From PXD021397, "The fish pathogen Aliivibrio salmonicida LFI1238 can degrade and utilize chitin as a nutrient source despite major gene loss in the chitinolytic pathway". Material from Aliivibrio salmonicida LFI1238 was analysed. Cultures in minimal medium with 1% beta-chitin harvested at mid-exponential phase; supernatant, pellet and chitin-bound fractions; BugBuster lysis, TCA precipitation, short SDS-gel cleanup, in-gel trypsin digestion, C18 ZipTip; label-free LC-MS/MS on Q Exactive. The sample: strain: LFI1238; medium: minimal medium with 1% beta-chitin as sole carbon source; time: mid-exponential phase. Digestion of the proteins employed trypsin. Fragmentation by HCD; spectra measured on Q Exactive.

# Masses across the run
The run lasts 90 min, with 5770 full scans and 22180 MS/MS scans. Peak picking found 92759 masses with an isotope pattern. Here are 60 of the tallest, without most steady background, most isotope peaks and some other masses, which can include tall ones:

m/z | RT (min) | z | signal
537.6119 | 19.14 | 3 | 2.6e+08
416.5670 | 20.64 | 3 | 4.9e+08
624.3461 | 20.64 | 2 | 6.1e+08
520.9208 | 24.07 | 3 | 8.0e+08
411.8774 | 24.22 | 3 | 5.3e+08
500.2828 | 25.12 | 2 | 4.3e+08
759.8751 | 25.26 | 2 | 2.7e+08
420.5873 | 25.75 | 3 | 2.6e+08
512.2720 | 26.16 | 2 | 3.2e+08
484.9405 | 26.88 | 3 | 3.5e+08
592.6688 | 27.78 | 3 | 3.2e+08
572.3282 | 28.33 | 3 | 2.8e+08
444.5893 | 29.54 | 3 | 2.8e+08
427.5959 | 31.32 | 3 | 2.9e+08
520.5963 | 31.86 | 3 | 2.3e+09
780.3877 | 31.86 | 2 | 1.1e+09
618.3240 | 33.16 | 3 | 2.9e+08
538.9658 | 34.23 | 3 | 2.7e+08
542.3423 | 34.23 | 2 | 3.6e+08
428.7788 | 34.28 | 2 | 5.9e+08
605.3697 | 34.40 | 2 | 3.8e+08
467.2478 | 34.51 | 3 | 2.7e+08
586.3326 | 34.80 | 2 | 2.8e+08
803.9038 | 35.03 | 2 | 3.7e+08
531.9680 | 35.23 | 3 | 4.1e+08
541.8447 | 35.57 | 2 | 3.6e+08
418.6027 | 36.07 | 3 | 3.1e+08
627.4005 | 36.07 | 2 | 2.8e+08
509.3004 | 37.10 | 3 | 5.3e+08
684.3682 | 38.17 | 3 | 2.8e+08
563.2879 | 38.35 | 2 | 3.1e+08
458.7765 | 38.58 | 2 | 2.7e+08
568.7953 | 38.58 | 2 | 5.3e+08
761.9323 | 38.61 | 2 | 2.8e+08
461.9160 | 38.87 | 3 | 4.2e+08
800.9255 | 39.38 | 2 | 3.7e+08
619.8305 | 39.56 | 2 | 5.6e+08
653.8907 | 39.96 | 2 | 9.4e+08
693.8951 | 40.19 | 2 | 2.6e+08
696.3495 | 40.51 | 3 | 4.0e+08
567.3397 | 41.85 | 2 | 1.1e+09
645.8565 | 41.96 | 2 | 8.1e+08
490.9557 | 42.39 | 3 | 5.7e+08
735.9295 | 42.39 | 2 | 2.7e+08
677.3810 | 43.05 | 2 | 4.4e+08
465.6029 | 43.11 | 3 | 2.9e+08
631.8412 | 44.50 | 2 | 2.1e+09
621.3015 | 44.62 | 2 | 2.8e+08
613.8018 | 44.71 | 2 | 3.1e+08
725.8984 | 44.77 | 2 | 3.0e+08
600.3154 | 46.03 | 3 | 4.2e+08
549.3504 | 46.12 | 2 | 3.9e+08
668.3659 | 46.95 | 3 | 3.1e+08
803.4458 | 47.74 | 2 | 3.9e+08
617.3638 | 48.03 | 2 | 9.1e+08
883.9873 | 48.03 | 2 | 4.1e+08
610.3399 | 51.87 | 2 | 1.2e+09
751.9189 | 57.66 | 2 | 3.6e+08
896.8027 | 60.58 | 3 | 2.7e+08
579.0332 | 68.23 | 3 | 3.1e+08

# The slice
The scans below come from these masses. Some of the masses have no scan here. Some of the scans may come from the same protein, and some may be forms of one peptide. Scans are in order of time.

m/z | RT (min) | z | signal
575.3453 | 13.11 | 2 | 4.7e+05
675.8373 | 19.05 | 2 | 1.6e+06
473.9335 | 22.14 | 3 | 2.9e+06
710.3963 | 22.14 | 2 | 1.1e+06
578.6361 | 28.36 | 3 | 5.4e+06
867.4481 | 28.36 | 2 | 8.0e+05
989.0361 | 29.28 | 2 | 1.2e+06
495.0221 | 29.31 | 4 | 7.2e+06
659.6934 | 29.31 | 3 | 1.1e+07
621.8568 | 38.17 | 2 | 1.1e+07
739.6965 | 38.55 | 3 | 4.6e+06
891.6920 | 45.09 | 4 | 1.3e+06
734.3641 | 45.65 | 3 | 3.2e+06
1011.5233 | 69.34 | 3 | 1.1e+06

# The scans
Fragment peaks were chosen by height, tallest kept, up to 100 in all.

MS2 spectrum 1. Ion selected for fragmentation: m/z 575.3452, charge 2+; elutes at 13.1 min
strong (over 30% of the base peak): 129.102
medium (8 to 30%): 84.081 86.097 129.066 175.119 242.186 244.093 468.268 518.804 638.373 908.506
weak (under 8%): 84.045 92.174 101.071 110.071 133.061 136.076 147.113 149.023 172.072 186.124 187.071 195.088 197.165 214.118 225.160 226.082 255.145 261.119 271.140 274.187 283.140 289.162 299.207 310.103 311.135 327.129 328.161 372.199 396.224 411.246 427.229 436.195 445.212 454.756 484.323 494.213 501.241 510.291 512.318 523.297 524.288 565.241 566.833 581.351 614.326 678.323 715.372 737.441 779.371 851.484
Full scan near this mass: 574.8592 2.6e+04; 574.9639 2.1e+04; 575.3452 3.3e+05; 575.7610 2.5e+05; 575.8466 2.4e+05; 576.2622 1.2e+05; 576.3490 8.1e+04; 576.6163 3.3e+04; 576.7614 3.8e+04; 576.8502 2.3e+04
Likeliest peptide: LKGNVGIGHVR [99%]
Fragment ions:
* 84.081 = immonium K-NH3
* 86.097 = immonium L/I
* 110.071 = immonium H
* 175.119 = y1
* 225.160 = b2-NH3
* 242.186 = b2
* 271.140 = int(GNV)
* 274.187 = y2
* 299.207 = b3
* 328.161 = int(GNVG)
* 396.224 = b4-NH3
* 411.246 = y3
* 454.756 = y9^2
* 468.268 = y4
* 484.323 = a5
* 510.291 = y10-NH3^2
* 512.318 = b5
* 518.804 = y10^2
* 566.833 = prec-NH3^2
* 581.351 = y5
* 638.373 = y6
* 737.441 = y7
* 851.484 = y8
* 908.506 = y9
Probably co-isolated: GADQTLEM(ox)GGR (2+, m/z 575.76): b2 129.066, b3 244.093, y3 289.162, y4 436.195, y5 565.241, y6 678.323, y7 779.371

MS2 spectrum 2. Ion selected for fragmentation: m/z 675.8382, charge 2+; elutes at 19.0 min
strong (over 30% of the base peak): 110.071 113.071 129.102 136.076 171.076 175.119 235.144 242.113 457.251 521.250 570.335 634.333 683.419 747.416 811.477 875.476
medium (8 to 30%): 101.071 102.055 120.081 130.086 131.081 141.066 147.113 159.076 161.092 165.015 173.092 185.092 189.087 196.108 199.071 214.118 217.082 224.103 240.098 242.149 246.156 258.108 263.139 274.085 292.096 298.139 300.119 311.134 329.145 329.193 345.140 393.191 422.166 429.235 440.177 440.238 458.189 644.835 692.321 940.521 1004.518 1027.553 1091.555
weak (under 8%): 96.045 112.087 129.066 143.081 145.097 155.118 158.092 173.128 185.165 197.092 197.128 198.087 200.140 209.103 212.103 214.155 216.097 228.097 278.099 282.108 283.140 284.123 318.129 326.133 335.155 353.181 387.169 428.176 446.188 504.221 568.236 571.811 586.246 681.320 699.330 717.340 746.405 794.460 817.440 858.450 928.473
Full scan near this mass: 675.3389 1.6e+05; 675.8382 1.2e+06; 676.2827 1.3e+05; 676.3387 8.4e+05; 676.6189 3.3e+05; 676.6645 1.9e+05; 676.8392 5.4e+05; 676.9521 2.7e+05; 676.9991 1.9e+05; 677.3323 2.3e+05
Likeliest peptide: GTTSEQIIQM(ox)AR [99%]
Fragment ions:
* 101.071 = immonium Q
* 102.055 = immonium E
* 112.087 = immonium R-NH3
* 131.081 = a2
* 141.066 = b2-H2O
* 158.092 = y1-NH3
* 159.076 = b2
* 175.119 = y1
* 242.113 = b3-H2O
* 246.156 = y2
* 300.119 = int(TSE-H2O)
* 318.129 = int(TSE)
* 329.145 = b4-H2O
* 329.193 = y3-CH4SO
* 345.140 = int(SEQ)
* 393.191 = y3
* 446.188 = int(TSEQ)
* 457.251 = y4-CH4SO
* 458.189 = b5-H2O
* 504.221 = y4-NH3
* 521.250 = y4
* 570.335 = y5-CH4SO
* 586.246 = b6-H2O
* 634.333 = y5
* 683.419 = y6-CH4SO
* 699.330 = b7-H2O
* 717.340 = b7
* 747.416 = y6
* 811.477 = y7-CH4SO
* 858.450 = y7-NH3
* 875.476 = y7
* 940.521 = y8-CH4SO
* 1004.518 = y8
* 1027.553 = y9-CH4SO
* 1091.555 = y9

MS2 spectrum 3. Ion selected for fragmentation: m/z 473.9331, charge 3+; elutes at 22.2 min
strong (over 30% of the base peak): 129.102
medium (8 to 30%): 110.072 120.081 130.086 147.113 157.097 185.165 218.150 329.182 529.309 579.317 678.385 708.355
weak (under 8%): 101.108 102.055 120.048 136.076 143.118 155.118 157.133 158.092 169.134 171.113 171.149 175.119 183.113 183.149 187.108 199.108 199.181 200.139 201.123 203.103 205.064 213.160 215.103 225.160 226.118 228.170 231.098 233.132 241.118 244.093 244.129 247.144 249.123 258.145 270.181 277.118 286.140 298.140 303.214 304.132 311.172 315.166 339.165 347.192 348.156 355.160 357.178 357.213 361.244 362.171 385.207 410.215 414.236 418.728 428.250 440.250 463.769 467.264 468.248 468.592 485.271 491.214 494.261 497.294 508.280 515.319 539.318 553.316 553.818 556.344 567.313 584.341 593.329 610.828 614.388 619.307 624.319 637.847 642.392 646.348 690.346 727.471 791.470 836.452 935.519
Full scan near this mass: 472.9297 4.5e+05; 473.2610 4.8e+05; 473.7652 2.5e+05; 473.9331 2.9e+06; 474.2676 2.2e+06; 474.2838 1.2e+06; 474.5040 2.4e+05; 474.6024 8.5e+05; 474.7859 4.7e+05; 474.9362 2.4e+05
Likeliest peptide: KAN(deam)GLVKDVFEAK [98%]
Fragment ions:
* 101.108 = a1
* 102.055 = immonium E
* 120.081 = immonium F
* 129.102 = y1-H2O
* 130.086 = y1-NH3
* 147.113 = y1
* 183.113 = b2-NH3
* 200.139 = b2
* 201.123 = y2-NH3
* 218.150 = y2
* 244.093 = int(AN(deam)G)
* 270.181 = int(GLV)
* 286.140 = int(N(deam)GL)
* 298.140 = b3-NH3
* 315.166 = b3
* 329.182 = y3-H2O
* 347.192 = y3
* 348.156 = int(FEA)
* 355.160 = b4-NH3
* 357.178 = int(AN(deam)GL)
* 362.171 = int(DVF)
* 385.207 = int(N(deam)GLV)
* 410.215 = y7-NH3^2
* 414.236 = b8^2
* 418.728 = y7^2
* 463.769 = b9^2
* 467.264 = b5-H2O
* 468.248 = b5-NH3
* 485.271 = b5
* 491.214 = int(DVFE)
* 494.261 = y4
* 553.316 = y10^2
* 553.818 = y10^2 iso1
* 556.344 = a6
* 567.313 = b6-NH3
* 584.341 = b6
* 593.329 = y5
* 610.828 = y11^2
* 646.348 = y12^2
* 690.346 = y6-H2O
* 708.355 = y6
* 836.452 = y7
* 935.519 = y8

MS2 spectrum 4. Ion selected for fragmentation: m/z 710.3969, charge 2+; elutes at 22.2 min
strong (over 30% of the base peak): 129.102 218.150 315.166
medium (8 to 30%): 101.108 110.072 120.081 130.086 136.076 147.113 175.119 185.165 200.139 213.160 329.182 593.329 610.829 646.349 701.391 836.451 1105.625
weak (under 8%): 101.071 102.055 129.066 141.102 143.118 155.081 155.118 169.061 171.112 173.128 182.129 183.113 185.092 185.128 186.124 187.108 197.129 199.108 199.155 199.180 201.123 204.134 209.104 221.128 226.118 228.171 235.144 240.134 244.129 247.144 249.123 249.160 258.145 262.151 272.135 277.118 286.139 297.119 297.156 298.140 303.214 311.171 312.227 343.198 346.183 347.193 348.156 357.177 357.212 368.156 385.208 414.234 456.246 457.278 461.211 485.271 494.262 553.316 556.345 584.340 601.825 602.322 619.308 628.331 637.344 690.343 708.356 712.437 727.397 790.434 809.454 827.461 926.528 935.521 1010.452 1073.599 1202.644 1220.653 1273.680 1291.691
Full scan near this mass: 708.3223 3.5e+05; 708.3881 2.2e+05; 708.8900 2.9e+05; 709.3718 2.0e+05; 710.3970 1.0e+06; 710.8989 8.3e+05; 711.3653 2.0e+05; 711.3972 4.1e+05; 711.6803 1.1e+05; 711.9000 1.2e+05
Same neutral mass as scan 3, at another charge and at about the same time. Recurring here: that scan's y4, y5, y6, y7, y8, y10^2, y11^2 and y12^2.
Likeliest peptide: KAN(deam)GLVKDVFEAK [99%]
Fragment ions:
* 101.108 = a1
* 102.055 = immonium E
* 120.081 = immonium F
* 129.102 = y1-H2O
* 130.086 = y1-NH3
* 143.118 = int(GL-CO)
* 147.113 = y1
* 171.112 = int(GL)
* 182.129 = b2-H2O
* 183.113 = b2-NH3
* 185.165 = int(LV-CO)
* 200.139 = b2
* 201.123 = y2-NH3
* 213.160 = int(LV)
* 218.150 = y2
* 228.171 = int(VK)
* 244.129 = int(KD)
* 247.144 = int(VF)
* 249.123 = int(FE-CO)
* 277.118 = int(FE)
* 286.139 = int(N(deam)GL)
* 297.156 = b3-H2O
* 298.140 = b3-NH3
* 315.166 = b3
* 329.182 = y3-H2O
* 343.198 = int(VKD)
* 347.193 = y3
* 348.156 = int(FEA)
* 357.177 = int(AN(deam)GL)
* 385.208 = int(N(deam)GLV)
* 414.234 = b8^2
* 457.278 = a5
* 485.271 = b5
* 494.262 = y4
* 553.316 = y10^2
* 556.345 = a6
* 584.340 = b6
* 593.329 = y5
* 601.825 = b11^2
* 602.322 = y11-NH3^2
* 610.829 = y11^2
* 637.344 = b12^2
* 646.349 = y12^2
* 690.343 = y6-H2O
* 701.391 = prec-H2O^2
* 708.356 = y6
* 712.437 = b7
* 809.454 = b8-H2O
* 827.461 = b8
* 836.451 = y7
* 926.528 = b9
* 935.521 = y8
* 1073.599 = b10
* 1105.625 = y10
* 1202.644 = b11
* 1220.653 = y11
* 1273.680 = b12
* 1291.691 = y12

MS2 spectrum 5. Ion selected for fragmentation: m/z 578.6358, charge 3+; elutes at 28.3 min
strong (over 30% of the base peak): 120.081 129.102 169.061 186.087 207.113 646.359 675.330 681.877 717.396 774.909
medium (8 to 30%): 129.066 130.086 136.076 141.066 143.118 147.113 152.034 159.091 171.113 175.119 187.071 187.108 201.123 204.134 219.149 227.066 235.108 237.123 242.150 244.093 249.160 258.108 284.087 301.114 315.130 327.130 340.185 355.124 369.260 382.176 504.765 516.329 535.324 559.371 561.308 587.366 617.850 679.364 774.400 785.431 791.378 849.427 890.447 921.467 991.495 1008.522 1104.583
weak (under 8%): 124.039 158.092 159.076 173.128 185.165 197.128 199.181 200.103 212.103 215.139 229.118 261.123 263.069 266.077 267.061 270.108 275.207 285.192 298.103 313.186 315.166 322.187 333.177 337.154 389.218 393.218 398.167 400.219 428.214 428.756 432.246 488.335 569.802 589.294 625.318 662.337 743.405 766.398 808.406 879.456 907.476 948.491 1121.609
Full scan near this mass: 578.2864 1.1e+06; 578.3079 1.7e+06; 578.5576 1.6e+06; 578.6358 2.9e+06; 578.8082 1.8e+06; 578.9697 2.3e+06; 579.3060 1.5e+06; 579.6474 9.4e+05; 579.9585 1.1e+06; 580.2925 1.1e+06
Likeliest peptide: GQDAAGIITVESNRFR [99%]
Fragment ions:
* 120.081 = immonium F
* 129.066 = int(AG)
* 143.118 = int(GI-CO)
* 158.092 = a2
* 159.076 = int(DA-CO)
* 169.061 = b2-NH3
* 171.113 = int(GI)
* 173.128 = int(TV-CO)
* 175.119 = y1
* 186.087 = b2
* 187.071 = int(DA)
* 197.128 = int(IT-H2O)
* 200.103 = int(AAG)
* 201.123 = int(TV)
* 215.139 = int(IT)
* 229.118 = int(VE)
* 242.150 = int(AGI)
* 244.093 = int(QD)
* 258.108 = int(DAA)
* 284.087 = b3-NH3
* 301.114 = b3
* 313.186 = int(AAGI)
* 315.130 = int(QDA)
* 322.187 = y2
* 340.185 = y5^2
* 355.124 = b4-NH3
* 504.765 = y8^2
* 561.308 = y9^2
* 617.850 = y10^2
* 646.359 = y11^2
* 662.337 = y5-NH3
* 679.364 = y5
* 681.877 = y12^2
* 717.396 = y13^2
* 766.398 = y14-NH3^2
* 774.909 = y14^2
* 791.378 = y6-NH3
* 808.406 = y6
* 890.447 = y7-NH3
* 907.476 = y7
* 991.495 = y8-NH3
* 1008.522 = y8
* 1104.583 = y9-NH3
* 1121.609 = y9

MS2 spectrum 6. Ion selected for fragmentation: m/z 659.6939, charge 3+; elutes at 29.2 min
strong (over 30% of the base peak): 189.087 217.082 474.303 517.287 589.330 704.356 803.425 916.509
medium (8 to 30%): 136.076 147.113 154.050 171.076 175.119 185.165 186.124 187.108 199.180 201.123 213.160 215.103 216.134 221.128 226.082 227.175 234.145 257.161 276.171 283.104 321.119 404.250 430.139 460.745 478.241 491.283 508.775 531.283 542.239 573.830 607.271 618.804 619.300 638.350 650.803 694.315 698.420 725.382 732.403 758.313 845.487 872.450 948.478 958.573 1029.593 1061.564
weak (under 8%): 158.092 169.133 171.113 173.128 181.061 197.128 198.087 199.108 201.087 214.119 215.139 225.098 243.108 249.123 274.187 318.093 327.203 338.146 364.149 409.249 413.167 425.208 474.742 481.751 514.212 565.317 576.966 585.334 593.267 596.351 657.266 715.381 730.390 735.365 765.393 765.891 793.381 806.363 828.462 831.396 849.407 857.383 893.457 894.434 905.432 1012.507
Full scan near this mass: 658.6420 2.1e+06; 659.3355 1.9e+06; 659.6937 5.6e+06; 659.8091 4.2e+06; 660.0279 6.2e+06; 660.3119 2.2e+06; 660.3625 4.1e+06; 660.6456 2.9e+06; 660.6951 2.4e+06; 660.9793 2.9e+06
Likeliest peptide: SEFKDKNVLLVDDSIVR [99%]
Fragment ions:
* 158.092 = y1-NH3
* 173.128 = int(SI-CO)
* 175.119 = y1
* 185.165 = int(VL-CO)
* 186.124 = int(NV-CO)
* 187.108 = int(VD-CO)
* 189.087 = a2
* 199.180 = int(LL-CO)
* 201.123 = int(SI)
* 213.160 = int(VL)
* 214.119 = int(NV)
* 215.103 = int(VD)
* 217.082 = b2
* 227.175 = int(LL)
* 257.161 = y2-NH3
* 274.187 = y2
* 276.171 = int(FK)
* 318.093 = int(DDS)
* 327.203 = int(NVL)
* 364.149 = b3
* 425.208 = b7^2
* 474.303 = y4
* 474.742 = b8^2
* 531.283 = b9^2
* 589.330 = y5
* 607.271 = b5
* 704.356 = y6
* 735.365 = b6
* 803.425 = y7
* 831.396 = b7-H2O
* 849.407 = b7
* 916.509 = y8
* 948.478 = b8
* 1029.593 = y9
* 1061.564 = b9
Probably co-isolated: QNGM(ox)FSFSGLSK (2+, m/z 659.81): y1 147.113, y2 234.145, b2 243.108, y4 404.250, y5 491.283, y6 638.350, y7 725.382, y8 872.450

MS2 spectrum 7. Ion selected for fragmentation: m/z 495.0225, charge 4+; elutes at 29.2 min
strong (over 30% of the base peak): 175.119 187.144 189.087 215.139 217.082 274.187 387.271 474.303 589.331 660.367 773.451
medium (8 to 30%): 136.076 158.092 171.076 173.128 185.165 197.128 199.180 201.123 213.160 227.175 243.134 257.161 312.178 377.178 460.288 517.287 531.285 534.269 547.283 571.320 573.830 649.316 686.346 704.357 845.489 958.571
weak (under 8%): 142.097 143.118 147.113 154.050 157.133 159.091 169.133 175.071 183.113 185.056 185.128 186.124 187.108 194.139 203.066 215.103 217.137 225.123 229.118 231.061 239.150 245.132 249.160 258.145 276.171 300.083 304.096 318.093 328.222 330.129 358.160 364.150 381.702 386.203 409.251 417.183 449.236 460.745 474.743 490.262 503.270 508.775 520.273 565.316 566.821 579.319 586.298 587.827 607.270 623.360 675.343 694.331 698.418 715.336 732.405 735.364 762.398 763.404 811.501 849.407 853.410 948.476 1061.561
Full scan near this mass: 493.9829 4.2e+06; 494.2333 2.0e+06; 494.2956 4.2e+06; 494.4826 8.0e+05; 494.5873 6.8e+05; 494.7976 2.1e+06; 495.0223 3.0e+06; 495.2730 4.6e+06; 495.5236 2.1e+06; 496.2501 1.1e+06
Same neutral mass as scan 6, in a different charge state and at about the same time. Recurring here: scan 6's b8^2, b9, b9^2, y1, y2, y4, y5 and y6.
Likeliest peptide: SEFKDKNVLLVDDSIVR [99%]
Fragment ions:
* 158.092 = y1-NH3
* 173.128 = int(SI-CO)
* 175.071 = int(DS-CO)
* 175.119 = y1
* 183.113 = int(SI-H2O)
* 185.056 = int(DS-H2O)
* 185.165 = int(VL-CO)
* 187.108 = int(VD-CO)
* 189.087 = a2
* 194.139 = y3^2
* 199.180 = int(LL-CO)
* 201.123 = int(SI)
* 203.066 = int(DS)
* 213.160 = int(VL)
* 215.103 = int(VD)
* 217.082 = b2
* 227.175 = int(LL)
* 231.061 = int(DD)
* 257.161 = y2-NH3
* 274.187 = y2
* 276.171 = int(FK)
* 300.083 = int(DDS-H2O)
* 318.093 = int(DDS)
* 330.129 = int(VDD)
* 364.150 = b3
* 387.271 = y3
* 474.303 = y4
* 474.743 = b8^2
* 531.285 = b9^2
* 571.320 = y5-H2O
* 587.827 = b10^2
* 589.331 = y5
* 607.270 = b5
* 686.346 = y6-H2O
* 704.357 = y6
* 735.364 = b6
* 849.407 = b7
* 948.476 = b8
* 1061.561 = b9

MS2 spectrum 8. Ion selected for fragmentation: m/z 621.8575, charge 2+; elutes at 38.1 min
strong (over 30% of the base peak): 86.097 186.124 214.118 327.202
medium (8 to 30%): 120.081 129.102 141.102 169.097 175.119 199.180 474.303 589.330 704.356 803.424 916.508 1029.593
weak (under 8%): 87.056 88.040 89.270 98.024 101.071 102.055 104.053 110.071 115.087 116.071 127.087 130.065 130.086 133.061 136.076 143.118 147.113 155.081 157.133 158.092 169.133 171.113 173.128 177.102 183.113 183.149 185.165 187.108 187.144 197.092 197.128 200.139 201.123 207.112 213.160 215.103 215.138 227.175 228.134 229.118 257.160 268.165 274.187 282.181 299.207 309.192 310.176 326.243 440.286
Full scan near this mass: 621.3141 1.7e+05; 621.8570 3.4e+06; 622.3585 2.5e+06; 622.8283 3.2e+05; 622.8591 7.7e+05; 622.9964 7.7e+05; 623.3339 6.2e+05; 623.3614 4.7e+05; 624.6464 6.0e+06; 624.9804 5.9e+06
Compared with scan 6, the neutral mass is about 734.36 Da lighter. Shared peaks include scan 6's y1, y2, y4, y5, y6, y7, y8 and y9. Shifted by that mass: that scan's b8 to 214.118 (b2 here), b9 to 327.202 (b3 here).
Likeliest peptide: NVLLVDDSIVR [99%]
Fragment ions:
* 86.097 = immonium L/I
* 87.056 = a1
* 88.040 = immonium D
* 158.092 = y1-NH3
* 173.128 = int(SI-CO)
* 175.119 = y1
* 183.113 = int(SI-H2O)
* 185.165 = int(VL-CO)
* 186.124 = a2
* 187.108 = int(VD-CO)
* 197.092 = b2-NH3
* 199.180 = int(LL-CO)
* 201.123 = int(SI)
* 213.160 = int(VL)
* 214.118 = b2
* 215.103 = int(VD)
* 227.175 = int(LL)
* 257.160 = y2-NH3
* 274.187 = y2
* 299.207 = a3
* 309.192 = b3-H2O
* 310.176 = b3-NH3
* 326.243 = int(VLL)
* 327.202 = b3
* 440.286 = b4
* 474.303 = y4
* 589.330 = y5
* 704.356 = y6
* 803.424 = y7
* 916.508 = y8
* 1029.593 = y9

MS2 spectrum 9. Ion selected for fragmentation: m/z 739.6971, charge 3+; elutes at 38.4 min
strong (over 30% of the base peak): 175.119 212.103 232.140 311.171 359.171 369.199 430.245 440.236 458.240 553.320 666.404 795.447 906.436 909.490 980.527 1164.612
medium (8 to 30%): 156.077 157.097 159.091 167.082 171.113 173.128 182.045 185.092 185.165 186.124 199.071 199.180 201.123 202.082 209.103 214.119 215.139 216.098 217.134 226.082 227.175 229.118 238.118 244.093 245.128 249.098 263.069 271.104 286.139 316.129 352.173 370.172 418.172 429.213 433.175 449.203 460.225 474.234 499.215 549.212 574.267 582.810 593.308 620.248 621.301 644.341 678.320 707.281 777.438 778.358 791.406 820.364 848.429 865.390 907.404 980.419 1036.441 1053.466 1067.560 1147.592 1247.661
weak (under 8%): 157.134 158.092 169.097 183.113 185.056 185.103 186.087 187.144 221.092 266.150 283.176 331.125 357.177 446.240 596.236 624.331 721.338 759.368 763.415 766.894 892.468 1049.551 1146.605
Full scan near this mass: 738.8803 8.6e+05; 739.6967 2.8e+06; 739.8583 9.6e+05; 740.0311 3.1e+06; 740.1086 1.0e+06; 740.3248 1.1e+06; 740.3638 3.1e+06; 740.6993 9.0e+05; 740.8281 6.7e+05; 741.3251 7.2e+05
Likeliest peptide: FPNVYGIDM(ox)PSANELIAHGR [98%]
Fragment ions:
* 157.097 = int(PS-CO)
* 158.092 = y1-NH3
* 167.082 = int(PS-H2O)
* 171.113 = int(GI)
* 175.119 = y1
* 185.092 = int(PS)
* 185.103 = y3^2
* 186.087 = int(AN)
* 186.124 = int(NV-CO)
* 199.180 = int(LI-CO)
* 209.103 = int(AH)
* 212.103 = int(PN)
* 214.119 = int(NV)
* 216.098 = int(NE-CO)
* 217.134 = a2
* 221.092 = int(YG)
* 226.082 = int(NE-H2O)
* 227.175 = int(LI)
* 229.118 = int(ID)
* 232.140 = y2
* 244.093 = int(NE)
* 245.128 = b2
* 263.069 = int(DM(ox))
* 286.139 = int(GID)
* 311.171 = int(PNV)
* 352.173 = y3-NH3
* 357.177 = int(NEL)
* 359.171 = b3
* 369.199 = y3
* 370.172 = int(PSAN)
* 430.245 = a4
* 433.175 = int(GIDM(ox))
* 440.236 = y4
* 446.240 = y8-H2O^2
* 449.203 = int(YGID)
* 458.240 = b4
* 474.234 = int(PNVY)
* 499.215 = int(PSANE)
* 553.320 = y5
* 582.810 = y11^2
* 593.308 = a5
* 621.301 = b5
* 644.341 = int(PNVYGI)
* 666.404 = y6
* 678.320 = b6
* 763.415 = a7
* 777.438 = y7-H2O
* 791.406 = b7
* 795.447 = y7
* 892.468 = y8-NH3
* 906.436 = b8
* 909.490 = y8
* 980.527 = y9
* 1036.441 = b9-NH3
* 1049.551 = y10-H2O
* 1053.466 = b9
* 1067.560 = y10
* 1146.605 = y11-H2O
* 1147.592 = y11-NH3
* 1164.612 = y11
Probably co-isolated: ISNEESISAMFDH (2+, m/z 740.33): y1 156.077, b2 201.123, y2 271.104, y3 418.172, y4 549.212, y5 620.248, y6 707.281, y7 820.364, y8 907.404

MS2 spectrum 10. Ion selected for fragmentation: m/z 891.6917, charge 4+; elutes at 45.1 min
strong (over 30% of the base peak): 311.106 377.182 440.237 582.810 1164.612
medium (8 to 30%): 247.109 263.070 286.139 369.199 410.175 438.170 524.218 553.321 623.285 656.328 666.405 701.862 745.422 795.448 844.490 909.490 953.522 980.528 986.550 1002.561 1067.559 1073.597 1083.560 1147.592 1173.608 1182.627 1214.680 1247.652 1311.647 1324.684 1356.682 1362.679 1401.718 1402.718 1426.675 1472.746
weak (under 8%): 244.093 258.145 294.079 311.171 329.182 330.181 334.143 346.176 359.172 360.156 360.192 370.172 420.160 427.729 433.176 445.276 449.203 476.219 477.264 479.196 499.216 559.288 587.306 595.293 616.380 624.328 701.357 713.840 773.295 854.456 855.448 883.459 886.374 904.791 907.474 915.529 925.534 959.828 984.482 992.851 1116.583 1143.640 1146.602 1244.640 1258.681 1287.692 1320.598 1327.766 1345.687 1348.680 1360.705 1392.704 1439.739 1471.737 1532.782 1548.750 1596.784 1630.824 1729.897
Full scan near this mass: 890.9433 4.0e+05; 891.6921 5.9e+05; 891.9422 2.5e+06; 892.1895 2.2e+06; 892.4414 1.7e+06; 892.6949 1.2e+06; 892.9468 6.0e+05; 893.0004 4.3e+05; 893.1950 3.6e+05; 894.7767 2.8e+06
Against scan 9, the neutral mass is about 1346.67 Da heavier. The peaks in common include that scan's y5, y6, y7, y8, y9, y10, y11 and y11^2.
Likeliest peptide: NVYM(ox)VSAAPEIRFPNVYGIDM(ox)PSANELIAHGR [99%]
Fragment ions:
* 244.093 = int(NE)
* 247.109 = int(M(ox)V)
* 258.145 = int(VSA)
* 263.070 = int(DM(ox))
* 286.139 = int(GID)
* 311.106 = int(YM(ox))
* 311.171 = int(PNV)
* 329.182 = int(VSAA)
* 334.143 = int(M(ox)VS)
* 359.172 = b3-H2O
* 360.156 = b3-NH3
* 369.199 = y3
* 370.172 = int(PSAN)
* 377.182 = b3
* 410.175 = int(VYM(ox))
* 433.176 = int(GIDM(ox))
* 440.237 = y4
* 449.203 = int(YGID)
* 499.216 = int(PSANE)
* 524.218 = b4
* 553.321 = y5
* 559.288 = b5-CH4SO
* 582.810 = y11^2
* 595.293 = a5
* 623.285 = b5
* 624.328 = y12-CH4SO^2
* 656.328 = y12^2
* 666.405 = y6
* 713.840 = y13^2
* 795.448 = y7
* 904.791 = y24^3
* 909.490 = y8
* 980.528 = y9
* 984.482 = b17^2
* 1067.559 = y10
* 1146.602 = y11-H2O
* 1147.592 = y11-NH3
* 1164.612 = y11
* 1247.652 = y12-CH4SO
* 1311.647 = y12
* 1324.684 = y24-CH4SO^2
* 1356.682 = y24^2
* 1362.679 = y13-CH4SO
* 1426.675 = y13
* 1532.782 = y15-CH4SO
* 1596.784 = y15

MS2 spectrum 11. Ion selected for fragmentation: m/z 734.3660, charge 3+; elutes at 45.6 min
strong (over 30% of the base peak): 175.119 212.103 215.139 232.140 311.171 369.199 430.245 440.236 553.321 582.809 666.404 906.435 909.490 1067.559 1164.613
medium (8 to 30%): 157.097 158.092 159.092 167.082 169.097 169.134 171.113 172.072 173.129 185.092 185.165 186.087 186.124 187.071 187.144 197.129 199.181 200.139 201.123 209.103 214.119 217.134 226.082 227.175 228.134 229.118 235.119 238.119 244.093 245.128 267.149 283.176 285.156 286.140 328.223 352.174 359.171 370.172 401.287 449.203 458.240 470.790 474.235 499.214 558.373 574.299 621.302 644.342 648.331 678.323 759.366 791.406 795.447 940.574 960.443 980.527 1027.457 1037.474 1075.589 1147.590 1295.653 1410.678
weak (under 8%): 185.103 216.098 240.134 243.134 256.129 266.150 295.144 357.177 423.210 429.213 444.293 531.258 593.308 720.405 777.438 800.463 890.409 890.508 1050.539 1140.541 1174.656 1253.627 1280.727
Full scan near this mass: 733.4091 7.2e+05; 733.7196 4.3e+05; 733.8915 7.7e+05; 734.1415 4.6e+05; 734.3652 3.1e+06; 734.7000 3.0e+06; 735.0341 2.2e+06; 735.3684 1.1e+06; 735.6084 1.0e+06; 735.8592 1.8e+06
Relative to scan 9, the neutral mass is about 15.99 Da lighter. Shared peaks include scan 9's y5, y6, y7, y8, y9, y10, y11 and y11^2. Moved by the same mass: scan 9's b9 to 1037.474.
Likeliest peptide: FPNVYGIDMPSANELIAHGR [98%]
Fragment ions:
* 157.097 = int(PS-CO)
* 158.092 = y1-NH3
* 167.082 = int(PS-H2O)
* 171.113 = int(GI)
* 175.119 = y1
* 185.092 = int(PS)
* 185.103 = y3^2
* 186.087 = int(AN)
* 186.124 = int(NV-CO)
* 199.181 = int(LI-CO)
* 201.123 = int(ID-CO)
* 209.103 = int(AH)
* 212.103 = int(PN)
* 214.119 = int(NV)
* 216.098 = int(NE-CO)
* 217.134 = a2
* 226.082 = int(NE-H2O)
* 227.175 = int(LI)
* 229.118 = int(ID)
* 232.140 = y2
* 238.119 = int(PSA-H2O)
* 243.134 = int(EL)
* 244.093 = int(NE)
* 245.128 = b2
* 256.129 = int(PSA)
* 286.140 = int(GID)
* 311.171 = int(PNV)
* 352.174 = y3-NH3
* 357.177 = int(NEL)
* 359.171 = b3
* 369.199 = y3
* 370.172 = int(PSAN)
* 423.210 = y4-NH3
* 430.245 = a4
* 440.236 = y4
* 449.203 = int(YGID)
* 458.240 = b4
* 474.235 = int(PNVY)
* 499.214 = int(PSANE)
* 531.258 = int(PNVYG)
* 553.321 = y5
* 574.299 = y11-NH3^2
* 582.809 = y11^2
* 593.308 = a5
* 621.302 = b5
* 644.342 = int(PNVYGI)
* 648.331 = y12^2
* 666.404 = y6
* 678.323 = b6
* 777.438 = y7-H2O
* 791.406 = b7
* 795.447 = y7
* 906.435 = b8
* 909.490 = y8
* 980.527 = y9
* 1037.474 = b9
* 1050.539 = y10-NH3
* 1067.559 = y10
* 1147.590 = y11-NH3
* 1164.613 = y11
* 1295.653 = y12
* 1410.678 = y13
Probably co-isolated: TLLISDEFSSLDK (2+, m/z 734.38): b2 215.139, b3 328.223, y9 1027.457, y10 1140.541, y11 1253.627

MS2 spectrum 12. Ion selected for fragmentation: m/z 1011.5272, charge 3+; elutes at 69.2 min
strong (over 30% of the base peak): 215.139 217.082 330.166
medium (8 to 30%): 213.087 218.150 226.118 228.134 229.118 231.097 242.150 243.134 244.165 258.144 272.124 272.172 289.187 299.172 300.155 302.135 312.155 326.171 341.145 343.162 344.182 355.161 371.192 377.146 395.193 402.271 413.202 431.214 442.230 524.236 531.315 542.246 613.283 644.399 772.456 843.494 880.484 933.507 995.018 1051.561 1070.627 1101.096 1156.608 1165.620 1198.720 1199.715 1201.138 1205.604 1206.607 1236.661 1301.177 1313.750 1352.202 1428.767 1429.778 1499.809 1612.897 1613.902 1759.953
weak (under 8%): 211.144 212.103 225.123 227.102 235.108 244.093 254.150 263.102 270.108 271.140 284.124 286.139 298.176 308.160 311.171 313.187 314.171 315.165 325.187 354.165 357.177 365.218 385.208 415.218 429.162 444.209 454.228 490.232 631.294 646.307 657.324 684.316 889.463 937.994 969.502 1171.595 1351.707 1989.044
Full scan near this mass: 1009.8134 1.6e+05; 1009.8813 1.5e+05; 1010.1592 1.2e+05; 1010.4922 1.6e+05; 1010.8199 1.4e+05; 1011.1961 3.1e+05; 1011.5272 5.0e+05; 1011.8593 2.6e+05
Likeliest peptide: NVLLVDDSIVRGTTSEQIIQM(ox)ARDSGAK [60%]; else other [40%]
Fragment ions:
* 218.150 = y2
* 258.144 = y3-NH3
* 308.160 = y6-H2O^2
* 490.232 = y9^2
* 1051.561 = b10-NH3
* 1156.608 = b21-NH3^2

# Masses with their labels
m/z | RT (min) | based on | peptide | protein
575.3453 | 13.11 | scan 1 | LKGNVGIGHVR | purF
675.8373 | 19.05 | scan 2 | GTTSEQIIQM(ox)AR | purF
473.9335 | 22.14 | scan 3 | KAN(deam)GLVKDVFEAK | purF
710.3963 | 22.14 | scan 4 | KAN(deam)GLVKDVFEAK | purF
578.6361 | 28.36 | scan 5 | GQDAAGIITVESNRFR | purF
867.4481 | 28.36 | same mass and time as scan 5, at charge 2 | GQDAAGIITVESNRFR | purF
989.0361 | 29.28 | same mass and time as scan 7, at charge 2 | SEFKDKNVLLVDDSIVR | purF
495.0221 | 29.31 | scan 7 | SEFKDKNVLLVDDSIVR | purF
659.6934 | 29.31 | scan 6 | SEFKDKNVLLVDDSIVR | purF
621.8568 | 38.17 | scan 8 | NVLLVDDSIVR | purF
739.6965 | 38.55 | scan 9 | FPNVYGIDM(ox)PSANELIAHGR | purF
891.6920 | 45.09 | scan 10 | NVYM(ox)VSAAPEIRFPNVYGIDM(ox)PSANELIAHGR | purF
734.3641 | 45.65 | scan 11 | FPNVYGIDMPSANELIAHGR | purF
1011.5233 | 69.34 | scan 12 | NVLLVDDSIVRGTTSEQIIQM(ox)ARDSGAK (uncertain) | purF, if the peptide is right

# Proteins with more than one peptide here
- Scans 1, 2, 3, 4, 5, 6, 7, 8, 9, 10 and 11: 8 peptides of Amidophosphoribosyltransferase (purF, B6EIX1). These scans cover residues 28-43, 46-58, 63-73, 354-382 and 388-419 of its 504 residues. Scan 12 may belong here too.